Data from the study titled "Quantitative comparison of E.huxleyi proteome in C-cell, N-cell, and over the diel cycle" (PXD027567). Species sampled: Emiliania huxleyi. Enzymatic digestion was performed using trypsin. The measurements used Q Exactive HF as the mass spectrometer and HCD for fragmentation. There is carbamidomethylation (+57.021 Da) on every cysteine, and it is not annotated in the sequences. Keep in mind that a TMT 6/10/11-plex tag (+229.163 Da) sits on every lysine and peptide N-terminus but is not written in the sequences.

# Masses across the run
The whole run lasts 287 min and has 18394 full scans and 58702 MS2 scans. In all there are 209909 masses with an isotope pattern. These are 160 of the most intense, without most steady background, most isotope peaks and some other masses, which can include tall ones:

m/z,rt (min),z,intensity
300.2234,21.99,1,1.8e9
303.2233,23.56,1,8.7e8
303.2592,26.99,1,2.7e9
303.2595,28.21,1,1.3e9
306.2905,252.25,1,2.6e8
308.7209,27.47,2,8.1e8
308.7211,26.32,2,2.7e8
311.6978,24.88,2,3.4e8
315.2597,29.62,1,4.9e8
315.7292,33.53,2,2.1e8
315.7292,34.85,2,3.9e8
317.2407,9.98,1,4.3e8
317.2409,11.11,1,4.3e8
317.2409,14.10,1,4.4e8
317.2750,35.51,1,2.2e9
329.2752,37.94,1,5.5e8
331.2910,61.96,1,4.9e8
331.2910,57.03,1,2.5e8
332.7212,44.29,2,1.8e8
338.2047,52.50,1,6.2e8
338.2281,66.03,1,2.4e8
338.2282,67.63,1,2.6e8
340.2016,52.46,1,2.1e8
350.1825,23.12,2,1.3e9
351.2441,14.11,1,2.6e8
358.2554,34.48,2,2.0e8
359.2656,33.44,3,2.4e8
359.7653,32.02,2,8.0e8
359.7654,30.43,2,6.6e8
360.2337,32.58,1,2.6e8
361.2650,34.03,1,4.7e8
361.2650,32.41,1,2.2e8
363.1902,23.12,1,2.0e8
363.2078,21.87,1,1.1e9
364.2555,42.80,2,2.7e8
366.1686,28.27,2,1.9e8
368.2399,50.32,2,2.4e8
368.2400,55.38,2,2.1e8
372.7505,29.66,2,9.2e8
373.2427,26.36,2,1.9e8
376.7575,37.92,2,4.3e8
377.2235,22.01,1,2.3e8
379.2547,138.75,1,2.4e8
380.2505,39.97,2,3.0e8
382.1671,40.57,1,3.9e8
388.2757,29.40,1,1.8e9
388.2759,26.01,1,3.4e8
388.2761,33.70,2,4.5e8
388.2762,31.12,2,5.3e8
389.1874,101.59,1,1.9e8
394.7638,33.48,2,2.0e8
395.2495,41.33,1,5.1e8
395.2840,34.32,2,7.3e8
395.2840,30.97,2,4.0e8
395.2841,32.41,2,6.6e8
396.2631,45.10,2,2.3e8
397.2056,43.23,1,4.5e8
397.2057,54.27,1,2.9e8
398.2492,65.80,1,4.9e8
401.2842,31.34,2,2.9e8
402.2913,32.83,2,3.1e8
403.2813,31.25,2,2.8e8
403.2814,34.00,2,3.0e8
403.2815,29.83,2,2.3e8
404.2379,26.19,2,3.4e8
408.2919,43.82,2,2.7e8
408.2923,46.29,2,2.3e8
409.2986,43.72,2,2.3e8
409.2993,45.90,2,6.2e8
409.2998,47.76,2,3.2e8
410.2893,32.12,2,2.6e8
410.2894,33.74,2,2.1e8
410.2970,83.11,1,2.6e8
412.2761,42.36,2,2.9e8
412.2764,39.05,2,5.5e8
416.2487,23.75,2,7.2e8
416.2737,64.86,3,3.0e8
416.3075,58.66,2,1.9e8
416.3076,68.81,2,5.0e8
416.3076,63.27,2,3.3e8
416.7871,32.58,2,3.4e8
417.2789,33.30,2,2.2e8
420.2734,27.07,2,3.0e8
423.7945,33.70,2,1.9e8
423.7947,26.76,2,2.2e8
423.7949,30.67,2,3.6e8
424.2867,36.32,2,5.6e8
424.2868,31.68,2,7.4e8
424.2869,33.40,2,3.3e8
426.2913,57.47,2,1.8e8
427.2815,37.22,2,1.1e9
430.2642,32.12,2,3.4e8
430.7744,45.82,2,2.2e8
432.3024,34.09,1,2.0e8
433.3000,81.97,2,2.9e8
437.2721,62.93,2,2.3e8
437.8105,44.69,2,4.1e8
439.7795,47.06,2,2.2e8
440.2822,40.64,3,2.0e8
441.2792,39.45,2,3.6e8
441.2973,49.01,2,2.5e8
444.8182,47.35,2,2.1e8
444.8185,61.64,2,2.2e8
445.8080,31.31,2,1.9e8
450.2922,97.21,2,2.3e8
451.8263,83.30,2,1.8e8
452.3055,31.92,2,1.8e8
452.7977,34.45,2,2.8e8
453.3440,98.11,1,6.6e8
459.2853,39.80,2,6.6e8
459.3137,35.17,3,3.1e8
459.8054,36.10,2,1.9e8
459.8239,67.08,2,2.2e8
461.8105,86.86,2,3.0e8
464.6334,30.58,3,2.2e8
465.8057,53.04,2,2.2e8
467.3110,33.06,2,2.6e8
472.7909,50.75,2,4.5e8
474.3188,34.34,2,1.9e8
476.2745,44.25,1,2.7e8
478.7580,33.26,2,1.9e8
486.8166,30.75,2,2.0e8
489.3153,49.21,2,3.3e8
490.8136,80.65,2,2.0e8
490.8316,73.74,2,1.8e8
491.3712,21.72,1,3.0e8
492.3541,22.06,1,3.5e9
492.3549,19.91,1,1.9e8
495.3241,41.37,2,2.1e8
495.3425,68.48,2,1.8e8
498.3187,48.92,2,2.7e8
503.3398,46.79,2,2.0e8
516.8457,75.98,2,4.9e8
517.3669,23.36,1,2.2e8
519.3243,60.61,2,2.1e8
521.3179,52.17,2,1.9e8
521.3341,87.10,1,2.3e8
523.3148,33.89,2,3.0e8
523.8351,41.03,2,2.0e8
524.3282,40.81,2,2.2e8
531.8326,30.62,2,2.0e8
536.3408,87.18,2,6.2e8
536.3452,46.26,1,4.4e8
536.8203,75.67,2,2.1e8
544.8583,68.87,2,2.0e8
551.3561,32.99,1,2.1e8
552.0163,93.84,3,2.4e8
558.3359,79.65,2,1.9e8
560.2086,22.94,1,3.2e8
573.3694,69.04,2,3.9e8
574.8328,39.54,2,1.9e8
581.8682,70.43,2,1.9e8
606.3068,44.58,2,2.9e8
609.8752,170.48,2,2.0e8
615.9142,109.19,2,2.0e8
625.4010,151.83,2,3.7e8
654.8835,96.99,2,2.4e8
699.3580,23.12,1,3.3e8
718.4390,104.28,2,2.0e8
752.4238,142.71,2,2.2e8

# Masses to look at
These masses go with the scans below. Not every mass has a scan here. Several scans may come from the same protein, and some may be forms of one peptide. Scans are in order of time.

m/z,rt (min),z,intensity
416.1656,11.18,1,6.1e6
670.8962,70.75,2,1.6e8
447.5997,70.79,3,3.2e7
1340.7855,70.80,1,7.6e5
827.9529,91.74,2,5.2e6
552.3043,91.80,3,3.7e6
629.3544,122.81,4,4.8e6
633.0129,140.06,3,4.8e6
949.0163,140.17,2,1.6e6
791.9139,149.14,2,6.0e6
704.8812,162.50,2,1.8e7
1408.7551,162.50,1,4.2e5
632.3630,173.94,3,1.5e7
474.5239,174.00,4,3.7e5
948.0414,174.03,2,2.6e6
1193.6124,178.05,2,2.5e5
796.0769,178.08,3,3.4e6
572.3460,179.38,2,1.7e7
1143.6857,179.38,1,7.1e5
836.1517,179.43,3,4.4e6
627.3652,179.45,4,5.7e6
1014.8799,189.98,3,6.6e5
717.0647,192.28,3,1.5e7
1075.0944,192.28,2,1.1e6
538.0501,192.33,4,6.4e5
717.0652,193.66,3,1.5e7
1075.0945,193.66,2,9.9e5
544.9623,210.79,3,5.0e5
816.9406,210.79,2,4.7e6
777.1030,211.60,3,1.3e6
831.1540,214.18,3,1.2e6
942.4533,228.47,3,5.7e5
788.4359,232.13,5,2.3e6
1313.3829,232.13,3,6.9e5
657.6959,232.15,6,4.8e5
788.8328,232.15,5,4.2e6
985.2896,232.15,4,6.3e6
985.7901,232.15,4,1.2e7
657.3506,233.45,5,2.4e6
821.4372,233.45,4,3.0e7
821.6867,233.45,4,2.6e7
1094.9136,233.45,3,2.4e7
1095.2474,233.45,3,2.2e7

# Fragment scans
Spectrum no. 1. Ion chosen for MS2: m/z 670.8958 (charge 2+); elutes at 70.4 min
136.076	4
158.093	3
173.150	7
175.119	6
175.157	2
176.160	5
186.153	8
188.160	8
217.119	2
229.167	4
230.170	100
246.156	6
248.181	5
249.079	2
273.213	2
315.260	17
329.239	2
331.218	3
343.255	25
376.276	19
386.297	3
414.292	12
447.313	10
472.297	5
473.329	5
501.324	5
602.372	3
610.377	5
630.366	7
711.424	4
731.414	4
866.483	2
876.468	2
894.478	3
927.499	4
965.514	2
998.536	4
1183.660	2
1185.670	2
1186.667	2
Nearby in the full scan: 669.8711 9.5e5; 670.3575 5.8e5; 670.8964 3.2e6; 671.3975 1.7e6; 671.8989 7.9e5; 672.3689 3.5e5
Proposed sequence: LASETYAK
Match confidence: 99%
Source protein: Glyceraldehyde 3-phosphate dehydrogenase NAD(P) binding domain-containing protein (EMIHUDRAFT_421124, R1F431)
Labelled peaks: Imm-Y (136.08); intact tag (230.17); a1 (315.26); b1 (343.26); y1 (376.28); a2 (386.30); b2 (414.29); y2 (447.31); a3 (473.33); b3 (501.32); a4 (602.37); y3 (610.38); b4 (630.37); y4 (711.42); b5 (731.41); a6 (866.48); b6-18 (876.47); b6 (894.48); y6 (927.50); b7 (965.51); y7 (998.54)

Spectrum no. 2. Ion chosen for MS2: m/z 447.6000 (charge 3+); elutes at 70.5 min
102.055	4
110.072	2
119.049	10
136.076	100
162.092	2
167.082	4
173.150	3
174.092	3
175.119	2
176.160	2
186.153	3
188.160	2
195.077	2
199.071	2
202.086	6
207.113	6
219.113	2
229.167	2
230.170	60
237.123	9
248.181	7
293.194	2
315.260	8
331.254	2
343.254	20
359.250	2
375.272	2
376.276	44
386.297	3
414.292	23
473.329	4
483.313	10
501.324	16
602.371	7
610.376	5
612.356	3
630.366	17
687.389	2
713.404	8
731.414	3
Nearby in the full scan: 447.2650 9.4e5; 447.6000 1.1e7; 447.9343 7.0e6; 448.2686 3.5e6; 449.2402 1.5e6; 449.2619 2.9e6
The same neutral mass as scan 1, at another charge and at about the same time. Shared peaks include that scan's b1, b2, b3, b4, b5, y1 and y3.
Proposed sequence: LASETYAK
Match confidence: 99%
Source protein: Glyceraldehyde 3-phosphate dehydrogenase NAD(P) binding domain-containing protein (EMIHUDRAFT_421124, R1F431)
Labelled peaks: Imm-E (102.06); Imm-Y (136.08); intact tag (230.17); a1 (315.26); b1 (343.25); y1-17 (359.25); y1 (376.28); a2 (386.30); b2 (414.29); a3 (473.33); b3-18 (483.31); b3 (501.32); a4 (602.37); y3 (610.38); b4-18 (612.36); b4 (630.37); b5-18 (713.40); b5 (731.41)

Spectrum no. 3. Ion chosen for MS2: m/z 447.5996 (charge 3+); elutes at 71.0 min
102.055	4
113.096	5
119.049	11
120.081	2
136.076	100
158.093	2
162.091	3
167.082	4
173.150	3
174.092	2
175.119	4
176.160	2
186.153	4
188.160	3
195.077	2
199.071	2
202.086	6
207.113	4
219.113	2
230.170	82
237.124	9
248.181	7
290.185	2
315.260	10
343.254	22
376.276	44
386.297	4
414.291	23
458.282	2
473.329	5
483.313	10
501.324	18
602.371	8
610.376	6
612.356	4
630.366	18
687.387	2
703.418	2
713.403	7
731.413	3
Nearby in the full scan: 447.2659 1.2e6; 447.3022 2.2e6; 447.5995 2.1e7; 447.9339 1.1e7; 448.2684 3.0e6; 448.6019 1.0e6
Same neutral mass as scan 1, in a different charge state. Recurring here: scan 1's b1, b2, b3, b4, b5, y1 and y3.
Proposed sequence: LASETYAK
Match confidence: 99%
Source protein: Glyceraldehyde 3-phosphate dehydrogenase NAD(P) binding domain-containing protein (EMIHUDRAFT_421124, R1F431)
Labelled peaks: Imm-E (102.06); Imm-Y (136.08); intact tag (230.17); a1 (315.26); b1 (343.25); y1 (376.28); a2 (386.30); b2 (414.29); a3 (473.33); b3-18 (483.31); b3 (501.32); a4 (602.37); y3 (610.38); b4-18 (612.36); b4 (630.37); a5 (703.42); b5-18 (713.40); b5 (731.41)

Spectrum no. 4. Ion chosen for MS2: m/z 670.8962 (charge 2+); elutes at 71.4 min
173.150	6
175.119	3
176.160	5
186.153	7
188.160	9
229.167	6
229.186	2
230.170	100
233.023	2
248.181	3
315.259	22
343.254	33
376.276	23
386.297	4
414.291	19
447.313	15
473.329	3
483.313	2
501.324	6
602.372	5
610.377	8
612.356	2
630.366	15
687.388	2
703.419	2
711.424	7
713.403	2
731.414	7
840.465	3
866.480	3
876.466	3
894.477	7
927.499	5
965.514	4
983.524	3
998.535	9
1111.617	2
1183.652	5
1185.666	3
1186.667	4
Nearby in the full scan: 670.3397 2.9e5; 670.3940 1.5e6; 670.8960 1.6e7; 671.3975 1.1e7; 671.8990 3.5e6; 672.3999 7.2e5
The same neutral mass as scan 2, at another charge. Shared peaks include scan 2's b1, b2, b3, b4, b5, y1 and y3.
Proposed sequence: LASETYAK
Match confidence: 99%
Source protein: Glyceraldehyde 3-phosphate dehydrogenase NAD(P) binding domain-containing protein (EMIHUDRAFT_421124, R1F431)
Labelled peaks: intact tag (230.17); a1 (315.26); b1 (343.25); y1 (376.28); a2 (386.30); b2 (414.29); y2 (447.31); a3 (473.33); b3-18 (483.31); b3 (501.32); a4 (602.37); y3 (610.38); b4-18 (612.36); b4 (630.37); a5 (703.42); y4 (711.42); b5-18 (713.40); b5 (731.41); y5 (840.47); a6 (866.48); b6-18 (876.47); b6 (894.48); y6 (927.50); b7 (965.51); y7 (998.54)

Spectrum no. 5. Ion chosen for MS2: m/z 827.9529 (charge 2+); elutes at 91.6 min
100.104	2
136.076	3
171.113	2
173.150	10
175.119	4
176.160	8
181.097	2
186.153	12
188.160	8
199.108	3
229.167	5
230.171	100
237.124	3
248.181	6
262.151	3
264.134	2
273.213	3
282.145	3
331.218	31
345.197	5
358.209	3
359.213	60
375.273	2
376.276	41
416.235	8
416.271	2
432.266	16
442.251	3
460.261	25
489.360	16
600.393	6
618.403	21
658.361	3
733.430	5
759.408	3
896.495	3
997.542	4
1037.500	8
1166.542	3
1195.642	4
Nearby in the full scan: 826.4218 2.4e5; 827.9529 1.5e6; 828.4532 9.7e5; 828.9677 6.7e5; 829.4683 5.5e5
Proposed sequence: ETPTTYDEIK
Match confidence: 99%
Source protein: Glyceraldehyde 3-phosphate dehydrogenase NAD(P) binding domain-containing protein (EMIHUDRAFT_421124, R1F431)
Labelled peaks: Imm-Y (136.08); internal-TP-28 (171.11); internal-TP-18 (181.10); internal-TP (199.11); intact tag (230.17); a1 (331.22); b1 (359.21); y1 (376.28); a2 (432.27); b2-18 (442.25); b2 (460.26); y2 (489.36); y3-18 (600.39); y3 (618.40); b4 (658.36); y4 (733.43); b5 (759.41); y5 (896.50); y6 (997.54); b7 (1037.50); b8 (1166.54); y8 (1195.64)

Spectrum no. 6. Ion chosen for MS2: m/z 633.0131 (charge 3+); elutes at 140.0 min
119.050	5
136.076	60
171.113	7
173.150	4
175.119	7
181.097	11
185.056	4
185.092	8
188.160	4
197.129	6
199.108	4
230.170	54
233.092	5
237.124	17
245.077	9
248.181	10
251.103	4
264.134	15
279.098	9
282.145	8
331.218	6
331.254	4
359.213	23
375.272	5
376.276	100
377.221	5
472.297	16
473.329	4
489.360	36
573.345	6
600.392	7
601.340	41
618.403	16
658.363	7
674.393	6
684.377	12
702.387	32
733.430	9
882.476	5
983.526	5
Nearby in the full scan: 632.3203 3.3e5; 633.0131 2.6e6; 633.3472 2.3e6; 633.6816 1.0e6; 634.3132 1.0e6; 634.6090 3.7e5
Against scan 5, this peptide measures about 242.13 Da heavier. Recurring here: that scan's b1, y1, y2, y3 and y4. Moved by the same mass: that scan's b2 to 702.39 (b4 here).
Proposed sequence: ELETPTTYDEIK
Match confidence: 99%
Source protein: Glyceraldehyde 3-phosphate dehydrogenase NAD(P) binding domain-containing protein (EMIHUDRAFT_421124, R1F431)
Labelled peaks: Imm-Y (136.08); internal-TP-28 (171.11); internal-TP-18 (181.10); internal-TP (199.11); intact tag (230.17); internal-DE (245.08); internal-YD-28 (251.10); internal-YD (279.10); a1 (331.22); b1 (359.21); y1 (376.28); b2 (472.30); y2 (489.36); a3 (573.35); y3-18 (600.39); b3 (601.34); y3 (618.40); a4 (674.39); b4-18 (684.38); b4 (702.39); y4 (733.43); b6-18 (882.48); b7-18 (983.53)

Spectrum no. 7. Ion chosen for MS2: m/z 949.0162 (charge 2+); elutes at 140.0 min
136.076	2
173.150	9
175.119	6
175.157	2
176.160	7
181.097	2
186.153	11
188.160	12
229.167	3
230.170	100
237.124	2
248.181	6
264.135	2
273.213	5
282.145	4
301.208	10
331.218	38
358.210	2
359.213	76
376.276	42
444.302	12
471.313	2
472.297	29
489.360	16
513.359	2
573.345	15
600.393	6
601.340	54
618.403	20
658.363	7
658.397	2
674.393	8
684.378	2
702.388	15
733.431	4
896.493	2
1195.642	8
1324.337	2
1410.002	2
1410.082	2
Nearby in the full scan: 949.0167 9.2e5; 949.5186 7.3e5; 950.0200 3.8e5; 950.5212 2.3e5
Same neutral mass as scan 6, in a different charge state and at about the same time. The peaks in common include scan 6's b1, b2, b3, b4, y1, y2, y3 and y4.
Proposed sequence: ELETPTTYDEIK
Match confidence: 99%
Source protein: Glyceraldehyde 3-phosphate dehydrogenase NAD(P) binding domain-containing protein (EMIHUDRAFT_421124, R1F431)
Labelled peaks: Imm-Y (136.08); intact tag (230.17); a1 (331.22); b1 (359.21); y1 (376.28); a2 (444.30); b2 (472.30); y2 (489.36); a3 (573.35); y3-18 (600.39); b3 (601.34); y3 (618.40); a4 (674.39); b4-18 (684.38); b4 (702.39); y4 (733.43); y5 (896.49); y8 (1195.64)

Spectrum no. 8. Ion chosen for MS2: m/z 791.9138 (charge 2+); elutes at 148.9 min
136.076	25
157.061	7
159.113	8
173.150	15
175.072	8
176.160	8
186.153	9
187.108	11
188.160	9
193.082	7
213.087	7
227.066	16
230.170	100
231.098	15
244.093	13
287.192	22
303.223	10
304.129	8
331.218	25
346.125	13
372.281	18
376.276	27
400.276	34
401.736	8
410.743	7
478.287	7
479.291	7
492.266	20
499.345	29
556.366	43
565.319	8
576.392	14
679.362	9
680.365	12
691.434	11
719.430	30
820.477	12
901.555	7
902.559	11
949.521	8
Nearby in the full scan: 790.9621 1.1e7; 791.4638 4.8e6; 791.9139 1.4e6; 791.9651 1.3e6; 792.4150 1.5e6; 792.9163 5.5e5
Proposed sequence: GIVGYTEDQVVSS
Match confidence: 99%
Source protein: Glyceraldehyde 3-phosphate dehydrogenase NAD(P) binding domain-containing protein (EMIHUDRAFT_421124, R1F431)
Labelled peaks: Imm-Y (136.08); y2-18 (175.07); y2 (193.08); intact tag (230.17); b1 (287.19); internal-TED (346.13); a2 (372.28); b2 (400.28); b3 (499.35); b4 (556.37); a5 (691.43); b5 (719.43); b6 (820.48); b7 (949.52)

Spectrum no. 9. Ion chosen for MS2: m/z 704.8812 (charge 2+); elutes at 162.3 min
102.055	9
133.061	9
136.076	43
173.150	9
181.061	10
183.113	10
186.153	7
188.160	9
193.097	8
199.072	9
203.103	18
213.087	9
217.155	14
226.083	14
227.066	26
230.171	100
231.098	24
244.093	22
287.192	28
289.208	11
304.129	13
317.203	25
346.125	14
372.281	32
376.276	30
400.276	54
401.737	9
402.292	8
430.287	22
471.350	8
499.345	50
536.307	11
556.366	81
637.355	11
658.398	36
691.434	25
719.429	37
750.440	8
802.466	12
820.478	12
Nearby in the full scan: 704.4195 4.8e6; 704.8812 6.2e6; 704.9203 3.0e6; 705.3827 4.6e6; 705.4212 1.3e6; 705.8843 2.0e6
Compared with scan 8, this peptide measures about 174.07 Da lighter. Shared peaks include that scan's b1, b2, b3, b4, b5 and b6.
Proposed sequence: GIVGYTEDQVV
Match confidence: 99%
Source protein: Glyceraldehyde 3-phosphate dehydrogenase NAD(P) binding domain-containing protein (EMIHUDRAFT_421124, R1F431)
Labelled peaks: Imm-E (102.06); Imm-Y (136.08); internal-TE-28 (203.10); internal-TE-18 (213.09); y2 (217.16); intact tag (230.17); internal-TE (231.10); internal-DQ (244.09); b1 (287.19); internal-TED (346.13); a2 (372.28); b2 (400.28); a3 (471.35); b3 (499.35); b4 (556.37); a5 (691.43); b5 (719.43); b6-18 (802.47); b6 (820.48)

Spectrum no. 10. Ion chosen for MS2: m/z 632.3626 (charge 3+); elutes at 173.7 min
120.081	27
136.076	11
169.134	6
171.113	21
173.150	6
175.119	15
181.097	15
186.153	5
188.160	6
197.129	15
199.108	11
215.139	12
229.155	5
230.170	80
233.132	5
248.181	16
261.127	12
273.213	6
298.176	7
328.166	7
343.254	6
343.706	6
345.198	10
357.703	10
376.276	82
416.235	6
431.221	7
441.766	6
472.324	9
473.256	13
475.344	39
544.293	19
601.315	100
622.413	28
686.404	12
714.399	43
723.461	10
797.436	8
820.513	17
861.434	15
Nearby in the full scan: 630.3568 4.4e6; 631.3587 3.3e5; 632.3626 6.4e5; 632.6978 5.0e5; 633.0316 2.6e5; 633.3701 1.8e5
Proposed sequence: DAGAGIM[Oxidation]LTPTFVK
Match confidence: 99%
Source protein: Glyceraldehyde 3-phosphate dehydrogenase NAD(P) binding domain-containing protein (EMIHUDRAFT_421124, R1F431)
Labelled peaks: Imm-F (120.08); internal-GI (171.11); internal-TP-18 (181.10); internal-LT-18 (197.13); internal-TP (199.11); internal-LT (215.14); intact tag (230.17); internal-IM[Oxidation]-28 (233.13); internal-IM[Oxidation] (261.13); b1 (345.20); y1 (376.28); b2 (416.24); b3 (473.26); y2 (475.34); b4 (544.29); b5 (601.32); y3 (622.41); a6 (686.40); b6 (714.40); y4 (723.46); b7-64 (797.44); y5 (820.51); b7 (861.43)

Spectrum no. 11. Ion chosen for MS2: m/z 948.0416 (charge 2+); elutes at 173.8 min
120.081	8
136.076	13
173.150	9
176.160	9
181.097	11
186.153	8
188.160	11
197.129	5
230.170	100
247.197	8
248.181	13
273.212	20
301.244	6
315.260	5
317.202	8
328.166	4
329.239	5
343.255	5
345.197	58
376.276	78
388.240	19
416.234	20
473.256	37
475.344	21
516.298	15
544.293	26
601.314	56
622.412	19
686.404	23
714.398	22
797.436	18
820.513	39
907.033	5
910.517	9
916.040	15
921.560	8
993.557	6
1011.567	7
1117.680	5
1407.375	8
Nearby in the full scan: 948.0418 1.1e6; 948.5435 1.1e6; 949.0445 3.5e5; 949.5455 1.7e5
The same neutral mass as scan 10, in a different charge state and at about the same time. The peaks in common include that scan's b3, b4, b5, b6, y1, y2, y3 and y5.
Proposed sequence: DAGAGIM[Oxidation]LTPTFVK
Match confidence: 99%
Source protein: Glyceraldehyde 3-phosphate dehydrogenase NAD(P) binding domain-containing protein (EMIHUDRAFT_421124, R1F431)
Labelled peaks: Imm-F (120.08); intact tag (230.17); a1 (317.20); b1 (345.20); y1 (376.28); a2 (388.24); b2 (416.23); b3 (473.26); y2 (475.34); a4 (516.30); b4 (544.29); b5 (601.31); y3 (622.41); a6 (686.40); b6 (714.40); b7-64 (797.44); y5 (820.51); b8-64 (910.52); prec-64^2 (916.04); y6 (921.56); b9-64 (1011.57); y8-64 (1117.68)

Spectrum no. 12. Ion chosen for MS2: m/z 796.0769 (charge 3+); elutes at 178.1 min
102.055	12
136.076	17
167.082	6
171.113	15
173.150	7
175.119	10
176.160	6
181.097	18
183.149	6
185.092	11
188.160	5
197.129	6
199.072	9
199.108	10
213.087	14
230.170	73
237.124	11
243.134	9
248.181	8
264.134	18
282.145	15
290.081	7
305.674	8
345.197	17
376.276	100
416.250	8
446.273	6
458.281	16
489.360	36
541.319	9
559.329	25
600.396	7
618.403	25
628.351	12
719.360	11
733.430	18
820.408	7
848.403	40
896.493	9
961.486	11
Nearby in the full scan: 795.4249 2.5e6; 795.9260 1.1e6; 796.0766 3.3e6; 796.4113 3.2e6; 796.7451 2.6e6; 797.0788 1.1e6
Against scan 7, the neutral mass is about 489.19 Da heavier. The peaks in common include that scan's y1, y2, y3, y4 and y5. Moved by the same mass: that scan's b1 to 848.40 (b5 here), b2 to 961.49 (b6 here).
Proposed sequence: DLTCELETPTTYDEIK
Match confidence: 99%
Source protein: Glyceraldehyde 3-phosphate dehydrogenase NAD(P) binding domain-containing protein (EMIHUDRAFT_421124, R1F431)
Labelled peaks: Imm-E (102.06); Imm-Y (136.08); internal-TP-28 (171.11); internal-TP-18 (181.10); internal-TP (199.11); intact tag (230.17); internal-EL (243.13); internal-CE (290.08); b1 (345.20); y1 (376.28); b2 (458.28); y2 (489.36); b3-18 (541.32); b3 (559.33); y3-18 (600.40); y3 (618.40); b4 (719.36); y4 (733.43); a5 (820.41); b5 (848.40); y5 (896.49); b6 (961.49)

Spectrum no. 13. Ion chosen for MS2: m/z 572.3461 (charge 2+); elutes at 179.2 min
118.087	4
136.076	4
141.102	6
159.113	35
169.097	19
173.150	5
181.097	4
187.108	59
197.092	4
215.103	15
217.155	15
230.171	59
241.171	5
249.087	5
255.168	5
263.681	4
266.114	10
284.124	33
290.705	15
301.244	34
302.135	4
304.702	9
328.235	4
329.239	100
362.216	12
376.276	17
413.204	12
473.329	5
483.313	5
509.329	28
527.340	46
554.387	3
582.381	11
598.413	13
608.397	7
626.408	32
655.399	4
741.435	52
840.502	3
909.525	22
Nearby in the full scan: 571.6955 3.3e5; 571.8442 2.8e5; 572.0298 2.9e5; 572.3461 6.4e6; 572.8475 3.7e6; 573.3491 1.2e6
Proposed sequence: VPTVDVSVV
Match confidence: 99%
Source protein: Glyceraldehyde 3-phosphate dehydrogenase NAD(P) binding domain-containing protein (EMIHUDRAFT_421124, R1F431)
Labelled peaks: y1 (118.09); internal-VS-28 (159.11); internal-VS-18 (169.10); internal-VS (187.11); internal-VD (215.10); y2 (217.16); intact tag (230.17); internal-DVS-18 (284.12); a1 (301.24); internal-DVS (302.14); b1 (329.24); internal-PTVD (413.20); b3-18 (509.33); b3 (527.34); a4 (598.41); b4-18 (608.40); b4 (626.41); b5 (741.44); b6 (840.50); b7-18 (909.53)

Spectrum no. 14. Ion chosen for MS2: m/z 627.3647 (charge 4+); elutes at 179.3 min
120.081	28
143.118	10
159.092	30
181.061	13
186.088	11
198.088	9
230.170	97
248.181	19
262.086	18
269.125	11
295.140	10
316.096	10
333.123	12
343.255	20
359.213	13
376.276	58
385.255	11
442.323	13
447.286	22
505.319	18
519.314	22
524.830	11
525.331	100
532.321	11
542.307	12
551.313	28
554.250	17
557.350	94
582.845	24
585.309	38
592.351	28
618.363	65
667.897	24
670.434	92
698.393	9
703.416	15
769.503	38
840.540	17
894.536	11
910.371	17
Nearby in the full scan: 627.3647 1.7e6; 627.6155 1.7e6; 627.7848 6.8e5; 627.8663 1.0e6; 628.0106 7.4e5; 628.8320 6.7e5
Proposed sequence: LVDLVANM[Oxidation]AVADGVCKK
Match confidence: 99%
Source protein: Glyceraldehyde 3-phosphate dehydrogenase NAD(P) binding domain-containing protein (EMIHUDRAFT_421124, R1F431)
Labelled peaks: internal-AN (186.09); intact tag (230.17); internal-NM[Oxidation] (262.09); internal-ANM[Oxidation] (333.12); b1 (343.26); y1 (376.28); b2 (442.32); y3^2 (447.29); y5^2 (525.33); b3 (557.35); y6^2 (582.85); y7^2 (618.36); y8^2 (667.90); b4 (670.43); y9^2 (703.42); b5 (769.50); b6 (840.54)

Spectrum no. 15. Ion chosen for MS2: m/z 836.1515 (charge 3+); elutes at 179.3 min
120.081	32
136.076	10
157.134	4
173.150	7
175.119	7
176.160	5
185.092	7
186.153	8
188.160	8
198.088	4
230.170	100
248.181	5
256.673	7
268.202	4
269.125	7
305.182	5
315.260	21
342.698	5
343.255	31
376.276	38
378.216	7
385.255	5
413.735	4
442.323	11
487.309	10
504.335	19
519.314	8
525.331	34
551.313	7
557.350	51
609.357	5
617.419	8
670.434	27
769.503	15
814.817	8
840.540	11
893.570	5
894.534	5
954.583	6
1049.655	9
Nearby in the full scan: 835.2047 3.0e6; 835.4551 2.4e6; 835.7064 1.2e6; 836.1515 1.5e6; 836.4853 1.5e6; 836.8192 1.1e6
The same neutral mass as scan 14, in a different charge state and at about the same time. Recurring here: that scan's b1, b2, b3, b4, b5, b6, y1 and y5^2.
Proposed sequence: LVDLVANM[Oxidation]AVADGVCKK
Match confidence: 99%
Source protein: Glyceraldehyde 3-phosphate dehydrogenase NAD(P) binding domain-containing protein (EMIHUDRAFT_421124, R1F431)
Labelled peaks: intact tag (230.17); a1 (315.26); b1 (343.26); y1 (376.28); b2 (442.32); y5^2 (525.33); b3 (557.35); y7-18^2 (609.36); b4 (670.43); b5 (769.50); prec-64^3 (814.82); b6 (840.54); y3 (893.57); b7 (954.58); y5 (1049.66)

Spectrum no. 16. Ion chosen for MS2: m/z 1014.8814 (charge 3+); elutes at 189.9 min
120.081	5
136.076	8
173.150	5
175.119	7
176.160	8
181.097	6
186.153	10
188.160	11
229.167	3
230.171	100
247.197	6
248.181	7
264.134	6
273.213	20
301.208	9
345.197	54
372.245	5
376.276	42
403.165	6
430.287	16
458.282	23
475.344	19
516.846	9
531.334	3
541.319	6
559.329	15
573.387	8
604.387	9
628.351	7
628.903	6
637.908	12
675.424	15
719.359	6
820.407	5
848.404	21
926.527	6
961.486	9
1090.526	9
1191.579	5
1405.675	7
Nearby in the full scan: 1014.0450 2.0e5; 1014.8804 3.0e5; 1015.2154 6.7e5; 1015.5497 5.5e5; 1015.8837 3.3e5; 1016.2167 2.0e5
Relative to scan 12, this peptide measures about 656.41 Da heavier. Recurring here: scan 12's b1, b2, b3, b4, b5, b6 and y1.
Proposed sequence: DLTCELETPTTYDEIKAEVK
Match confidence: 99%
Source protein: Glyceraldehyde 3-phosphate dehydrogenase NAD(P) binding domain-containing protein (EMIHUDRAFT_421124, R1F431)
Labelled peaks: Imm-Y (136.08); intact tag (230.17); b1 (345.20); y1 (376.28); internal-CEL (403.17); a2 (430.29); b2 (458.28); y2 (475.34); y5^2 (516.85); a3 (531.33); b3-18 (541.32); b3 (559.33); y6^2 (573.39); y3 (604.39); y7-18^2 (628.90); y7^2 (637.91); y4 (675.42); b4 (719.36); a5 (820.41); b5 (848.40); y12^2 (926.53); b6 (961.49); b7 (1090.53); b8 (1191.58)

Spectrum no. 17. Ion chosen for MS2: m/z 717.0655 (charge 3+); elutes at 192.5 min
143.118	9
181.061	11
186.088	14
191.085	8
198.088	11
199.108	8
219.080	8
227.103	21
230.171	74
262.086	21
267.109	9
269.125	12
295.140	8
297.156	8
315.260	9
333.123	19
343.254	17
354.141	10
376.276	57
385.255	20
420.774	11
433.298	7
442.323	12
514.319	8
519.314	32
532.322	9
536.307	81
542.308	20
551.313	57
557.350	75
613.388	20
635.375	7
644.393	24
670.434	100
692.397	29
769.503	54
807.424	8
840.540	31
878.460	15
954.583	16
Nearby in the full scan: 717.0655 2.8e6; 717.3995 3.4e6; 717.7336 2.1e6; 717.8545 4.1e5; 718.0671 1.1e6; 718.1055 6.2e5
Compared with scan 14, this peptide measures about 357.26 Da lighter. Shared peaks include that scan's b1, b2, b3, b4, b5, b6 and y1.
Proposed sequence: LVDLVANM[Oxidation]AVADGVCK
Match confidence: 99%
Source protein: Glyceraldehyde 3-phosphate dehydrogenase NAD(P) binding domain-containing protein (EMIHUDRAFT_421124, R1F431)
Labelled peaks: internal-AN (186.09); internal-M[Oxidation]A-28 (191.09); internal-M[Oxidation]A (219.08); intact tag (230.17); internal-NM[Oxidation] (262.09); a1 (315.26); internal-ANM[Oxidation] (333.12); b1 (343.25); y1 (376.28); b2 (442.32); y2 (536.31); b3 (557.35); y3 (635.38); b4 (670.43); y4 (692.40); b5 (769.50); y5 (807.42); b6 (840.54); y6 (878.46); b7 (954.58)

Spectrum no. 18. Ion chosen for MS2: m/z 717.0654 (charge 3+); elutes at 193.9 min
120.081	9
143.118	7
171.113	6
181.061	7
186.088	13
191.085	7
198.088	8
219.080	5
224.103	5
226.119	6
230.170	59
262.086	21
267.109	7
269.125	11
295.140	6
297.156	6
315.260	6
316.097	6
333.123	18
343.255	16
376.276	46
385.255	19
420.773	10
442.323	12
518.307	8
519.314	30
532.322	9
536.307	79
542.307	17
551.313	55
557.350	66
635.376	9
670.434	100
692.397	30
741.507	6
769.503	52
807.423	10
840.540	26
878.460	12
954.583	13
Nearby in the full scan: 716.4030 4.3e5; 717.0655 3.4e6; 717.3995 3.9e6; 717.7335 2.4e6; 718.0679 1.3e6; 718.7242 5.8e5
The same precursor as scan 17. The peaks in common include that scan's b6, b7, y1, y2, y3, y4, y5 and y6.
Proposed sequence: LVDLVANM[Oxidation]AVADGVCK
Match confidence: 99%
Source protein: Glyceraldehyde 3-phosphate dehydrogenase NAD(P) binding domain-containing protein (EMIHUDRAFT_421124, R1F431)
Labelled peaks: internal-VA-28 (143.12); internal-VA (171.11); internal-AN (186.09); internal-M[Oxidation]A-28 (191.09); internal-M[Oxidation]A (219.08); intact tag (230.17); internal-NM[Oxidation] (262.09); a1 (315.26); internal-ANM[Oxidation] (333.12); b1 (343.26); y1 (376.28); b2 (442.32); y2 (536.31); b3 (557.35); y3 (635.38); b4 (670.43); y4 (692.40); a5 (741.51); b5 (769.50); y5 (807.42); b6 (840.54); y6 (878.46); b7 (954.58)

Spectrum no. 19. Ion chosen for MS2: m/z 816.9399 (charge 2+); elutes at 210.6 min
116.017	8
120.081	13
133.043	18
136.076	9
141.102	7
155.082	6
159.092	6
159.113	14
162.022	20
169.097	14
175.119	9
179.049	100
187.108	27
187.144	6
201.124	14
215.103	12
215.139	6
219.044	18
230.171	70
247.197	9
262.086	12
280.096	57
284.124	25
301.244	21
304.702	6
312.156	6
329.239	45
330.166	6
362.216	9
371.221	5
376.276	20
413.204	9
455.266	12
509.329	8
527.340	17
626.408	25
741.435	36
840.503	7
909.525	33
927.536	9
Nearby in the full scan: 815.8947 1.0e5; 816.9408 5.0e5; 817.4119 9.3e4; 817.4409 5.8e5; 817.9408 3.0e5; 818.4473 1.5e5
Relative to scan 13, the neutral mass is about 489.19 Da heavier. Shared peaks include that scan's b1, b3, b4, b5 and b6.
Proposed sequence: VPTVDVSVVDLTC
Match confidence: 99%
Source protein: Glyceraldehyde 3-phosphate dehydrogenase NAD(P) binding domain-containing protein (EMIHUDRAFT_421124, R1F431)
Labelled peaks: Imm-C(cam) (133.04); internal-VS-28 (159.11); internal-VS-18 (169.10); y1 (179.05); internal-VS (187.11); internal-LT-28 (187.14); internal-TV (201.12); internal-VD (215.10); internal-LT (215.14); intact tag (230.17); y2-18 (262.09); y2 (280.10); a1 (301.24); internal-DLT-18 (312.16); b1 (329.24); internal-DLT (330.17); internal-PTVD (413.20); b3-18 (509.33); b3 (527.34); b4 (626.41); b5 (741.44); b6 (840.50); b7-18 (909.53); b7 (927.54)

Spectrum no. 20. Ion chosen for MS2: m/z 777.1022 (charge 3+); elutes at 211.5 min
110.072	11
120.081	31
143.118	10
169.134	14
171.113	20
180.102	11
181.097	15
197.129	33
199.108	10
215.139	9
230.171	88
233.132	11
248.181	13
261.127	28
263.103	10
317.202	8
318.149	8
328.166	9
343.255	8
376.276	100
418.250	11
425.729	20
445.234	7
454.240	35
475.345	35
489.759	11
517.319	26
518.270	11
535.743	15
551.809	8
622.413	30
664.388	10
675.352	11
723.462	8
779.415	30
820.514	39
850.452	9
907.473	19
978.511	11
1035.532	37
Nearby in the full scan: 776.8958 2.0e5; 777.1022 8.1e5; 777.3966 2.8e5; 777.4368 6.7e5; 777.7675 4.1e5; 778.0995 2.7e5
Relative to scan 11, the neutral mass is about 434.22 Da heavier. Recurring here: scan 11's y1, y2, y3 and y5. Moved by the same mass: scan 11's b1 to 779.42 (b5 here), b2 to 850.45 (b6 here), b3 to 907.47 (b7 here), b4 to 978.51 (b8 here), b5 to 1035.53 (b9 here).
Proposed sequence: STVFDAGAGIM[Oxidation]LTPTFVK
Match confidence: 99%
Source protein: Glyceraldehyde 3-phosphate dehydrogenase NAD(P) binding domain-containing protein (EMIHUDRAFT_421124, R1F431)
Labelled peaks: Imm-F (120.08); internal-GI-28 (143.12); internal-GI (171.11); internal-TP-18 (181.10); internal-LT-18 (197.13); internal-TP (199.11); internal-LT (215.14); intact tag (230.17); internal-IM[Oxidation]-28 (233.13); internal-IM[Oxidation] (261.13); internal-FD (263.10); b1 (317.20); internal-GIM[Oxidation] (318.15); y1 (376.28); b2 (418.25); y2 (475.35); b3 (517.32); y3 (622.41); b4 (664.39); y4 (723.46); b5 (779.42); y5 (820.51); b6 (850.45); b7 (907.47); b8 (978.51); b9 (1035.53)

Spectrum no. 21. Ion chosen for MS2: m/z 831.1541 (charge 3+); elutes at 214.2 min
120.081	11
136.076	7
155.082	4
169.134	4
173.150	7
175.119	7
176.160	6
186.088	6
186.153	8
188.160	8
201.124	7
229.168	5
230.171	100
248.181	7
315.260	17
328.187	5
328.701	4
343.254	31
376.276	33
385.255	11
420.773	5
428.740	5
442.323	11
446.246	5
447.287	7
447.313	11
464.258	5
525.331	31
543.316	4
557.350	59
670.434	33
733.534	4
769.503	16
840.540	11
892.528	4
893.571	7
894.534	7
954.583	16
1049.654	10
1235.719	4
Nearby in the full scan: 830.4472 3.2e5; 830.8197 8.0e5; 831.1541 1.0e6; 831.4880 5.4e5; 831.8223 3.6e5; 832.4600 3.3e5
Proposed sequence: LVDLVANMAVADGVCKK via the M+1 peak
Match confidence: 99%
Source protein: Glyceraldehyde 3-phosphate dehydrogenase NAD(P) binding domain-containing protein (EMIHUDRAFT_421124, R1F431)
Labelled peaks: internal-AN (186.09); intact tag (230.17); a1 (315.26); internal-VDL (328.19); b1 (343.25); y1 (376.28); b2 (442.32); y3^2 (447.29); y5^2 (525.33); b3 (557.35); b4 (670.43); y2 (733.53); b5 (769.50); b6 (840.54); y3 (893.57); b7 (954.58); y5 (1049.65); y7 (1235.72)

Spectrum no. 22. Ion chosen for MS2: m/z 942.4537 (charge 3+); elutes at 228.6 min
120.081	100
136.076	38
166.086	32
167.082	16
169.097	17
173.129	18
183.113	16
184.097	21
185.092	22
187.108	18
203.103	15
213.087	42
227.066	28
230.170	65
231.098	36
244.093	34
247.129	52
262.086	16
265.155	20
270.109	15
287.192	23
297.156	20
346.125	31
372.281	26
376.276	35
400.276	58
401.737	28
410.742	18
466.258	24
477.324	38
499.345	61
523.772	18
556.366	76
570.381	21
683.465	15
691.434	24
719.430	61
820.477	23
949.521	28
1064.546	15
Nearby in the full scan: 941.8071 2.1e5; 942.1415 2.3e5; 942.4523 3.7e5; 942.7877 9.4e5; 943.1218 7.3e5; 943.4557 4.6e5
Compared with scan 8, this peptide measures about 1242.53 Da heavier. Shared peaks include that scan's b1, b2, b3, b4, b5, b6 and b7.
Proposed sequence: GIVGYTEDQVVSSDFVGETCSTVF
Match confidence: 90%
Source protein: Glyceraldehyde 3-phosphate dehydrogenase NAD(P) binding domain-containing protein (EMIHUDRAFT_421124, R1F431)
Labelled peaks: Imm-F (120.08); Imm-Y (136.08); y1 (166.09); internal-VS-18 (169.10); internal-VS (187.11); internal-TE-28 (203.10); internal-TE-18 (213.09); intact tag (230.17); internal-TE (231.10); internal-DQ (244.09); internal-TC (262.09); y2 (265.16); b1 (287.19); internal-TED (346.13); a2 (372.28); b2 (400.28); b3 (499.35); b4 (556.37); a5 (691.43); b5 (719.43); b6 (820.48); b7 (949.52); b8 (1064.55)

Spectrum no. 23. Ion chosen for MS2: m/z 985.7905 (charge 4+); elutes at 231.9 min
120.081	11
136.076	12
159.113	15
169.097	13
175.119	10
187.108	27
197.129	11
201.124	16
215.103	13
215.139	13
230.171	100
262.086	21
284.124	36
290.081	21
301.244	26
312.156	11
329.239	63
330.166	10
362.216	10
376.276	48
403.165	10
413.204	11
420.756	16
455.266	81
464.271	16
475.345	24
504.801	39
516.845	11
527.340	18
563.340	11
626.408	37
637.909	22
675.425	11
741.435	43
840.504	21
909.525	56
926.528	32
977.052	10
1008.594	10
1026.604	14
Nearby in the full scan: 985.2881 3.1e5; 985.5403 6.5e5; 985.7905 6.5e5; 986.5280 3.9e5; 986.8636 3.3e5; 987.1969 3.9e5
Proposed sequence: VPTVDVSVVDLTCELETPTTYDEIKAEVK via the M+2 peak
Match confidence: 90%
Source protein: Glyceraldehyde 3-phosphate dehydrogenase NAD(P) binding domain-containing protein (EMIHUDRAFT_421124, R1F431)
Labelled peaks: Imm-Y (136.08); internal-VS-28 (159.11); internal-VS-18 (169.10); internal-VS (187.11); internal-LT-18 (197.13); internal-TV (201.12); internal-VD (215.10); internal-LT (215.14); intact tag (230.17); internal-TC (262.09); internal-CE (290.08); a1 (301.24); internal-DLT-18 (312.16); b1 (329.24); internal-DLT (330.17); y1 (376.28); internal-CEL (403.17); internal-PTVD (413.20); y2 (475.35); y5^2 (516.85); b3 (527.34); b4 (626.41); y7^2 (637.91); y4 (675.43); b5 (741.44); b6 (840.50); b7-18 (909.53); y12^2 (926.53); y13^2 (977.05); b8-18 (1008.59); b8 (1026.60)

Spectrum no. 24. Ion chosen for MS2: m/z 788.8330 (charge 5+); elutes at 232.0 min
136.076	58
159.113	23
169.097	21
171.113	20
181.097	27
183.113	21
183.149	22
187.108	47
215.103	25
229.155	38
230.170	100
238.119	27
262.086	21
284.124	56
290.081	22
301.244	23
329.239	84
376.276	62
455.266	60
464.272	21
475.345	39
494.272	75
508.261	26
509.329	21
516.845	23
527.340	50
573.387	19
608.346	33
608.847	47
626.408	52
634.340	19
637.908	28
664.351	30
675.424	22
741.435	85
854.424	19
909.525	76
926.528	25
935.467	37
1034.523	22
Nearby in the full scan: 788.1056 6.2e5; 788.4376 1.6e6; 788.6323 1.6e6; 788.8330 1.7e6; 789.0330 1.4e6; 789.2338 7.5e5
Proposed sequence: VPTVDVSVVDLTCELETPTTYDEIKAEVK via the M+2 peak
Match confidence: 90%
Source protein: Glyceraldehyde 3-phosphate dehydrogenase NAD(P) binding domain-containing protein (EMIHUDRAFT_421124, R1F431)
Labelled peaks: Imm-Y (136.08); internal-VS-28 (159.11); internal-VS-18 (169.10); internal-VS (187.11); internal-VD (215.10); intact tag (230.17); internal-TC (262.09); internal-CE (290.08); a1 (301.24); b1 (329.24); y1 (376.28); y2 (475.35); b3-18 (509.33); y5^2 (516.85); b3 (527.34); y6^2 (573.39); b4 (626.41); y7^2 (637.91); y4 (675.42); b5 (741.44); b7-18 (909.53); y12^2 (926.53)

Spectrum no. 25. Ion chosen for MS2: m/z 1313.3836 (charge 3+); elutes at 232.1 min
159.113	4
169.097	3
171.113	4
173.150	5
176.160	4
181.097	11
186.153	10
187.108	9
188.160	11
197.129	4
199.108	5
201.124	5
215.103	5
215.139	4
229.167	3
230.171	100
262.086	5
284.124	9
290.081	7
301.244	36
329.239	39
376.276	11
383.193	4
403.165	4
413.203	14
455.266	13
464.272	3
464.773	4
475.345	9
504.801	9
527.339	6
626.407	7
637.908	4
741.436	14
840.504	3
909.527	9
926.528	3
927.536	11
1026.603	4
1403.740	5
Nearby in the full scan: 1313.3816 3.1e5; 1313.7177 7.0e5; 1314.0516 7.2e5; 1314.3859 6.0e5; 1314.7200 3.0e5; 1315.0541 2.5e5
Compared with scan 16, this peptide measures about 895.51 Da heavier. Shared peaks include that scan's y1, y2, y7^2 and y12^2.
Proposed sequence: VPTVDVSVVDLTCELETPTTYDEIKAEVK
Match confidence: 90%
Source protein: Glyceraldehyde 3-phosphate dehydrogenase NAD(P) binding domain-containing protein (EMIHUDRAFT_421124, R1F431)
Labelled peaks: intact tag (230.17); a1 (301.24); b1 (329.24); y1 (376.28); internal-CEL (403.17); internal-PTVD (413.20); y2 (475.35); b3 (527.34); b4 (626.41); y7^2 (637.91); b5 (741.44); b6 (840.50); b7-18 (909.53); y12^2 (926.53); b7 (927.54); b8 (1026.60)

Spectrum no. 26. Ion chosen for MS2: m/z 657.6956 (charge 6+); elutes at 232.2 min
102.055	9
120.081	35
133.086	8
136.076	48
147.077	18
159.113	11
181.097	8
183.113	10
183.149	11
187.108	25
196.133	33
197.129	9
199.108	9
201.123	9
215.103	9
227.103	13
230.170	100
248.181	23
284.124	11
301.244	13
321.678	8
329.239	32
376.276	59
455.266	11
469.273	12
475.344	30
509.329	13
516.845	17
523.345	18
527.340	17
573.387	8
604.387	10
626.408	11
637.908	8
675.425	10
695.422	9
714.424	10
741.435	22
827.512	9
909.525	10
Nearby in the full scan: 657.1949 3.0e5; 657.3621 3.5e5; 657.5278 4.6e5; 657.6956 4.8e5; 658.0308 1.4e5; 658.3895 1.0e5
Proposed sequence: VPTVDVSVVDLTCELETPTTYDEIKAEVK via the M+3 peak
Match confidence: 90%
Source protein: Glyceraldehyde 3-phosphate dehydrogenase NAD(P) binding domain-containing protein (EMIHUDRAFT_421124, R1F431)
Labelled peaks: Imm-E (102.06); Imm-Y (136.08); internal-VS-28 (159.11); internal-PT-18 (181.10); internal-TV-18 (183.11); internal-VS (187.11); internal-PT (199.11); internal-TV (201.12); internal-VD (215.10); intact tag (230.17); a1 (301.24); b1 (329.24); y1 (376.28); y2 (475.34); b3-18 (509.33); y5^2 (516.85); b3 (527.34); y6^2 (573.39); y3 (604.39); b4 (626.41); y7^2 (637.91); y4 (675.43); y8^2 (695.42); b5 (741.44); b7-18 (909.53)

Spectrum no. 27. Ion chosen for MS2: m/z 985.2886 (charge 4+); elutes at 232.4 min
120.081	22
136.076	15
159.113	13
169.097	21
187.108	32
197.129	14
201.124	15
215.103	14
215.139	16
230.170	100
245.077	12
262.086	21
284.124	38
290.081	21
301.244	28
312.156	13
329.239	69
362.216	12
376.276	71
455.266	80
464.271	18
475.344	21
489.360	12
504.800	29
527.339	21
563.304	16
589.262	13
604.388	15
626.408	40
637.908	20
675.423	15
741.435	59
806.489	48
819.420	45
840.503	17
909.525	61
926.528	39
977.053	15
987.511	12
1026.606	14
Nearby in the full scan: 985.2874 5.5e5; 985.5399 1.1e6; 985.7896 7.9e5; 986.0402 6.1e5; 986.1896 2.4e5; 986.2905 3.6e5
Same neutral mass as scan 25, at another charge and at about the same time. The peaks in common include that scan's b4, b5, b6, b8, y1, y2, y7^2 and y12^2.
Proposed sequence: VPTVDVSVVDLTCELETPTTYDEIKAEVK
Match confidence: 90%
Source protein: Glyceraldehyde 3-phosphate dehydrogenase NAD(P) binding domain-containing protein (EMIHUDRAFT_421124, R1F431)
Labelled peaks: Imm-Y (136.08); internal-VS-28 (159.11); internal-VS-18 (169.10); internal-VS (187.11); internal-LT-18 (197.13); internal-TV (201.12); internal-VD (215.10); internal-LT (215.14); intact tag (230.17); internal-DE (245.08); internal-TC (262.09); internal-CE (290.08); a1 (301.24); b1 (329.24); y1 (376.28); y2 (475.34); b3 (527.34); y3 (604.39); b4 (626.41); y7^2 (637.91); y4 (675.42); b5 (741.44); b6 (840.50); b7-18 (909.53); y12^2 (926.53); y13^2 (977.05); b8 (1026.61)

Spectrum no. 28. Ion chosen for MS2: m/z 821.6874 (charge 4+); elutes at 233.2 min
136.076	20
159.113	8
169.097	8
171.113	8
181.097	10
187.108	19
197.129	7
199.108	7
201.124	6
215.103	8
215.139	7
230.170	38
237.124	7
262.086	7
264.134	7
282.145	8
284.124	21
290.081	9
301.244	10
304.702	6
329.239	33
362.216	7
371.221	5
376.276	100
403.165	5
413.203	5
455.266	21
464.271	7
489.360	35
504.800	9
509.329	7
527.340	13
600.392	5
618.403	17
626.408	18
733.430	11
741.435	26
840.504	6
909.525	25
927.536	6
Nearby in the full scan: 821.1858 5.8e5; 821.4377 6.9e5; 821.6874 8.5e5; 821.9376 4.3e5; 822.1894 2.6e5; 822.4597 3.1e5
Proposed sequence: VPTVDVSVVDLTCELETPTTYDEIK via the M+2 peak
Match confidence: 90%
Source protein: Glyceraldehyde 3-phosphate dehydrogenase NAD(P) binding domain-containing protein (EMIHUDRAFT_421124, R1F431)
Labelled peaks: Imm-Y (136.08); internal-VS-28 (159.11); internal-VS-18 (169.10); internal-PT-28 (171.11); internal-PT-18 (181.10); internal-VS (187.11); internal-LT-18 (197.13); internal-PT (199.11); internal-TV (201.12); internal-VD (215.10); internal-LT (215.14); intact tag (230.17); internal-TC (262.09); internal-CE (290.08); a1 (301.24); b1 (329.24); y1 (376.28); internal-CEL (403.17); internal-PTVD (413.20); y2 (489.36); b3-18 (509.33); b3 (527.34); y3-18 (600.39); y3 (618.40); b4 (626.41); y4 (733.43); b5 (741.44); b6 (840.50); b7-18 (909.53); b7 (927.54)

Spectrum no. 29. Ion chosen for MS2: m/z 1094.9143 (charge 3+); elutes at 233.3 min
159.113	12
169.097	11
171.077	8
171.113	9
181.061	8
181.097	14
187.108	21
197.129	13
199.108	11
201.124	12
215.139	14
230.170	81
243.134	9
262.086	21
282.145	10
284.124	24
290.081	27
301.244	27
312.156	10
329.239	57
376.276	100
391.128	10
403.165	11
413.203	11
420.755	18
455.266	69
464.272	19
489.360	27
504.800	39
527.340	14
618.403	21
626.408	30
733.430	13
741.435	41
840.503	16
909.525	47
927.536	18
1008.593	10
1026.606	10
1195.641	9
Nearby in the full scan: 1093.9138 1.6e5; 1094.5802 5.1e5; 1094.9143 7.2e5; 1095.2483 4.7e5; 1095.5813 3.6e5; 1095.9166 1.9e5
Proposed sequence: VPTVDVSVVDLTCELETPTTYDEIK via the M+1 peak
Match confidence: 99%
Source protein: Glyceraldehyde 3-phosphate dehydrogenase NAD(P) binding domain-containing protein (EMIHUDRAFT_421124, R1F431)
Labelled peaks: internal-VS-28 (159.11); internal-VS-18 (169.10); internal-PT-28 (171.11); internal-PT-18 (181.10); internal-VS (187.11); internal-LT-18 (197.13); internal-PT (199.11); internal-TV (201.12); internal-LT (215.14); intact tag (230.17); internal-EL (243.13); internal-TC (262.09); internal-CE (290.08); a1 (301.24); b1 (329.24); y1 (376.28); internal-TCE (391.13); internal-CEL (403.17); internal-PTVD (413.20); y2 (489.36); b3 (527.34); y3 (618.40); b4 (626.41); y4 (733.43); b5 (741.44); b6 (840.50); b7-18 (909.53); b7 (927.54); b8-18 (1008.59); b8 (1026.61); y8 (1195.64)

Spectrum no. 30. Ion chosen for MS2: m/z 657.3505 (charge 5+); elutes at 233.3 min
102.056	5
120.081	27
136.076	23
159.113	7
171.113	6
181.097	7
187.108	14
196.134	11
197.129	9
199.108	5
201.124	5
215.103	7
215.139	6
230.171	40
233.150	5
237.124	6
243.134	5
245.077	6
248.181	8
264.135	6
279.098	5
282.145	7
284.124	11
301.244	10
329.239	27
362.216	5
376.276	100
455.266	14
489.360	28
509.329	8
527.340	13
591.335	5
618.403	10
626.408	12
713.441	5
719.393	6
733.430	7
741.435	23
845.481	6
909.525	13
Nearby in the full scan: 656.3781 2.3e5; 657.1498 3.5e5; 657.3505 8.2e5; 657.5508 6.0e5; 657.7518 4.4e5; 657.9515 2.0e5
Proposed sequence: VPTVDVSVVDLTCELETPTTYDEIK via the M+1 peak
Match confidence: 90%
Source protein: Glyceraldehyde 3-phosphate dehydrogenase NAD(P) binding domain-containing protein (EMIHUDRAFT_421124, R1F431)
Labelled peaks: Imm-E (102.06); Imm-Y (136.08); internal-VS-28 (159.11); internal-PT-28 (171.11); internal-PT-18 (181.10); internal-VS (187.11); internal-LT-18 (197.13); internal-PT (199.11); internal-TV (201.12); internal-VD (215.10); internal-LT (215.14); intact tag (230.17); internal-EL (243.13); internal-DE (245.08); internal-YD (279.10); a1 (301.24); b1 (329.24); y1 (376.28); y2 (489.36); b3-18 (509.33); b3 (527.34); y3 (618.40); b4 (626.41); a5 (713.44); y4 (733.43); b5 (741.44); b7-18 (909.53)

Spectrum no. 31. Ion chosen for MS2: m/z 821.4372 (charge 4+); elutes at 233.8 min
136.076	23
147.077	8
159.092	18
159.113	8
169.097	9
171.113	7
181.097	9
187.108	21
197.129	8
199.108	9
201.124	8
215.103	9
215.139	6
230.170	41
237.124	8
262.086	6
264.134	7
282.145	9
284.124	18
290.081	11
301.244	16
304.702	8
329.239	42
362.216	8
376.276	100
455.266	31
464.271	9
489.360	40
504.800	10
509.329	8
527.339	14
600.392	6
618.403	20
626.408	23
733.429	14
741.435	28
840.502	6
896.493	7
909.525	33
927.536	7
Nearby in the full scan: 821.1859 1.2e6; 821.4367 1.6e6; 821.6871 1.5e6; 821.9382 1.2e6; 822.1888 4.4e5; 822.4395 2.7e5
Proposed sequence: VPTVDVSVVDLTCELETPTTYDEIK via the M+1 peak
Match confidence: 90%
Source protein: Glyceraldehyde 3-phosphate dehydrogenase NAD(P) binding domain-containing protein (EMIHUDRAFT_421124, R1F431)
Labelled peaks: Imm-Y (136.08); internal-VS-28 (159.11); internal-VS-18 (169.10); internal-PT-28 (171.11); internal-PT-18 (181.10); internal-VS (187.11); internal-LT-18 (197.13); internal-PT (199.11); internal-TV (201.12); internal-VD (215.10); internal-LT (215.14); intact tag (230.17); internal-TC (262.09); internal-CE (290.08); a1 (301.24); b1 (329.24); y1 (376.28); y2 (489.36); b3-18 (509.33); b3 (527.34); y3-18 (600.39); y3 (618.40); b4 (626.41); y4 (733.43); b5 (741.44); b6 (840.50); y5 (896.49); b7-18 (909.53); b7 (927.54)

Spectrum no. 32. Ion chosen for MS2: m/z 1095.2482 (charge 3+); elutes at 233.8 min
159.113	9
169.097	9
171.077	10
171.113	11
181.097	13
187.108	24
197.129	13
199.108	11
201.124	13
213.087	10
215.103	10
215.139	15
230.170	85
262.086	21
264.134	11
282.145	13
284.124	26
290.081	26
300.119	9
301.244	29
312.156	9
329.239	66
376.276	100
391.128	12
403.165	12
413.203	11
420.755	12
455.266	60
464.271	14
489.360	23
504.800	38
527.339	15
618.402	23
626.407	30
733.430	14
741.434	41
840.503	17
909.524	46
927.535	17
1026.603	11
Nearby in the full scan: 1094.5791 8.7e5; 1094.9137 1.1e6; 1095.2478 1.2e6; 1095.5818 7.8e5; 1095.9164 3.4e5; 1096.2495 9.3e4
Proposed sequence: VPTVDVSVVDLTCELETPTTYDEIK via the M+2 peak
Match confidence: 90%
Source protein: Glyceraldehyde 3-phosphate dehydrogenase NAD(P) binding domain-containing protein (EMIHUDRAFT_421124, R1F431)
Labelled peaks: internal-VS-28 (159.11); internal-VS-18 (169.10); internal-PT-28 (171.11); internal-PT-18 (181.10); internal-VS (187.11); internal-LT-18 (197.13); internal-PT (199.11); internal-TV (201.12); internal-VD (215.10); internal-LT (215.14); intact tag (230.17); internal-TC (262.09); internal-CE (290.08); a1 (301.24); b1 (329.24); y1 (376.28); internal-TCE (391.13); internal-CEL (403.17); internal-PTVD (413.20); y2 (489.36); b3 (527.34); y3 (618.40); b4 (626.41); y4 (733.43); b5 (741.43); b6 (840.50); b7-18 (909.52); b7 (927.54); b8 (1026.60)

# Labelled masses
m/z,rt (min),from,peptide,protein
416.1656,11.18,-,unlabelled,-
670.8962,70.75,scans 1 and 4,LASETYAK,Glyceraldehyde 3-phosphate dehydrogenase NAD(P) binding domain-containing protein (R1F431)
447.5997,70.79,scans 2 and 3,LASETYAK,Glyceraldehyde 3-phosphate dehydrogenase NAD(P) binding domain-containing protein (R1F431)
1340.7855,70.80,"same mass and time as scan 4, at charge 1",LASETYAK,Glyceraldehyde 3-phosphate dehydrogenase NAD(P) binding domain-containing protein (R1F431)
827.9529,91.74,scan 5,ETPTTYDEIK,Glyceraldehyde 3-phosphate dehydrogenase NAD(P) binding domain-containing protein (R1F431)
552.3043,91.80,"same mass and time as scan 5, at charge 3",ETPTTYDEIK,Glyceraldehyde 3-phosphate dehydrogenase NAD(P) binding domain-containing protein (R1F431)
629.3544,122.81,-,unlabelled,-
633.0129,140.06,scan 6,ELETPTTYDEIK,Glyceraldehyde 3-phosphate dehydrogenase NAD(P) binding domain-containing protein (R1F431)
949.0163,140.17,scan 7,ELETPTTYDEIK,Glyceraldehyde 3-phosphate dehydrogenase NAD(P) binding domain-containing protein (R1F431)
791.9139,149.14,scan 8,GIVGYTEDQVVSS,Glyceraldehyde 3-phosphate dehydrogenase NAD(P) binding domain-containing protein (R1F431)
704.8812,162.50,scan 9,GIVGYTEDQVV,Glyceraldehyde 3-phosphate dehydrogenase NAD(P) binding domain-containing protein (R1F431)
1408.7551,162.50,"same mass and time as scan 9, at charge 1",GIVGYTEDQVV,Glyceraldehyde 3-phosphate dehydrogenase NAD(P) binding domain-containing protein (R1F431)
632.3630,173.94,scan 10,DAGAGIM[Oxidation]LTPTFVK,Glyceraldehyde 3-phosphate dehydrogenase NAD(P) binding domain-containing protein (R1F431)
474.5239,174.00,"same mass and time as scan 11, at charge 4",DAGAGIM[Oxidation]LTPTFVK,Glyceraldehyde 3-phosphate dehydrogenase NAD(P) binding domain-containing protein (R1F431)
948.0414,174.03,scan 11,DAGAGIM[Oxidation]LTPTFVK,Glyceraldehyde 3-phosphate dehydrogenase NAD(P) binding domain-containing protein (R1F431)
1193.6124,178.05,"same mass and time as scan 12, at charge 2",DLTCELETPTTYDEIK,Glyceraldehyde 3-phosphate dehydrogenase NAD(P) binding domain-containing protein (R1F431)
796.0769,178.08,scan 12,DLTCELETPTTYDEIK,Glyceraldehyde 3-phosphate dehydrogenase NAD(P) binding domain-containing protein (R1F431)
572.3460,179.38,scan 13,VPTVDVSVV,Glyceraldehyde 3-phosphate dehydrogenase NAD(P) binding domain-containing protein (R1F431)
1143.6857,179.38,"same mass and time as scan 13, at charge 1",VPTVDVSVV,Glyceraldehyde 3-phosphate dehydrogenase NAD(P) binding domain-containing protein (R1F431)
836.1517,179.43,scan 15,LVDLVANM[Oxidation]AVADGVCKK,Glyceraldehyde 3-phosphate dehydrogenase NAD(P) binding domain-containing protein (R1F431)
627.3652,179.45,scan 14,LVDLVANM[Oxidation]AVADGVCKK,Glyceraldehyde 3-phosphate dehydrogenase NAD(P) binding domain-containing protein (R1F431)
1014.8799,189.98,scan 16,DLTCELETPTTYDEIKAEVK,Glyceraldehyde 3-phosphate dehydrogenase NAD(P) binding domain-containing protein (R1F431)
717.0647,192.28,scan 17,LVDLVANM[Oxidation]AVADGVCK,Glyceraldehyde 3-phosphate dehydrogenase NAD(P) binding domain-containing protein (R1F431)
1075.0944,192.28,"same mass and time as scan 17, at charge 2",LVDLVANM[Oxidation]AVADGVCK,Glyceraldehyde 3-phosphate dehydrogenase NAD(P) binding domain-containing protein (R1F431)
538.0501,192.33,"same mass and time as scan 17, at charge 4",LVDLVANM[Oxidation]AVADGVCK,Glyceraldehyde 3-phosphate dehydrogenase NAD(P) binding domain-containing protein (R1F431)
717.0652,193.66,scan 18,LVDLVANM[Oxidation]AVADGVCK,Glyceraldehyde 3-phosphate dehydrogenase NAD(P) binding domain-containing protein (R1F431)
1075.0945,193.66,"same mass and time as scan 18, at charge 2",LVDLVANM[Oxidation]AVADGVCK,Glyceraldehyde 3-phosphate dehydrogenase NAD(P) binding domain-containing protein (R1F431)
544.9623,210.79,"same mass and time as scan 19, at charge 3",VPTVDVSVVDLTC,Glyceraldehyde 3-phosphate dehydrogenase NAD(P) binding domain-containing protein (R1F431)
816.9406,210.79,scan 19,VPTVDVSVVDLTC,Glyceraldehyde 3-phosphate dehydrogenase NAD(P) binding domain-containing protein (R1F431)
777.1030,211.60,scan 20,STVFDAGAGIM[Oxidation]LTPTFVK,Glyceraldehyde 3-phosphate dehydrogenase NAD(P) binding domain-containing protein (R1F431)
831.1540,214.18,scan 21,LVDLVANMAVADGVCKK via the M+1 peak,Glyceraldehyde 3-phosphate dehydrogenase NAD(P) binding domain-containing protein (R1F431)
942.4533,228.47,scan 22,GIVGYTEDQVVSSDFVGETCSTVF,Glyceraldehyde 3-phosphate dehydrogenase NAD(P) binding domain-containing protein (R1F431)
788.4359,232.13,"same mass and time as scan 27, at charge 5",VPTVDVSVVDLTCELETPTTYDEIKAEVK,Glyceraldehyde 3-phosphate dehydrogenase NAD(P) binding domain-containing protein (R1F431)
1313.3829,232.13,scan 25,VPTVDVSVVDLTCELETPTTYDEIKAEVK,Glyceraldehyde 3-phosphate dehydrogenase NAD(P) binding domain-containing protein (R1F431)
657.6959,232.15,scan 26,VPTVDVSVVDLTCELETPTTYDEIKAEVK via the M+3 peak,Glyceraldehyde 3-phosphate dehydrogenase NAD(P) binding domain-containing protein (R1F431)
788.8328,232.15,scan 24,VPTVDVSVVDLTCELETPTTYDEIKAEVK via the M+2 peak,Glyceraldehyde 3-phosphate dehydrogenase NAD(P) binding domain-containing protein (R1F431)
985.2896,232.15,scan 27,VPTVDVSVVDLTCELETPTTYDEIKAEVK,Glyceraldehyde 3-phosphate dehydrogenase NAD(P) binding domain-containing protein (R1F431)
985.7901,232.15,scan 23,VPTVDVSVVDLTCELETPTTYDEIKAEVK via the M+2 peak,Glyceraldehyde 3-phosphate dehydrogenase NAD(P) binding domain-containing protein (R1F431)
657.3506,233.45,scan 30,VPTVDVSVVDLTCELETPTTYDEIK via the M+1 peak,Glyceraldehyde 3-phosphate dehydrogenase NAD(P) binding domain-containing protein (R1F431)
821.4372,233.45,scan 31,VPTVDVSVVDLTCELETPTTYDEIK via the M+1 peak,Glyceraldehyde 3-phosphate dehydrogenase NAD(P) binding domain-containing protein (R1F431)
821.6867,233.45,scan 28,VPTVDVSVVDLTCELETPTTYDEIK via the M+2 peak,Glyceraldehyde 3-phosphate dehydrogenase NAD(P) binding domain-containing protein (R1F431)
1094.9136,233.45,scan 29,VPTVDVSVVDLTCELETPTTYDEIK via the M+1 peak,Glyceraldehyde 3-phosphate dehydrogenase NAD(P) binding domain-containing protein (R1F431)
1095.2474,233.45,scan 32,VPTVDVSVVDLTCELETPTTYDEIK via the M+2 peak,Glyceraldehyde 3-phosphate dehydrogenase NAD(P) binding domain-containing protein (R1F431)

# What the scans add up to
- Scans 1, 2, 3, 4, 5, 6, 7, 8, 9, 10, 11, 12, 13, 14, 15, 16, 17, 18, 19, 20, 21, 22, 23, 24, 25, 26, 27, 28, 29, 30, 31 and 32: 16 peptides of Glyceraldehyde 3-phosphate dehydrogenase NAD(P) binding domain-containing protein (EMIHUDRAFT_421124, R1F431). These scans cover residues 229-303 and 318-334 of its 339 residues.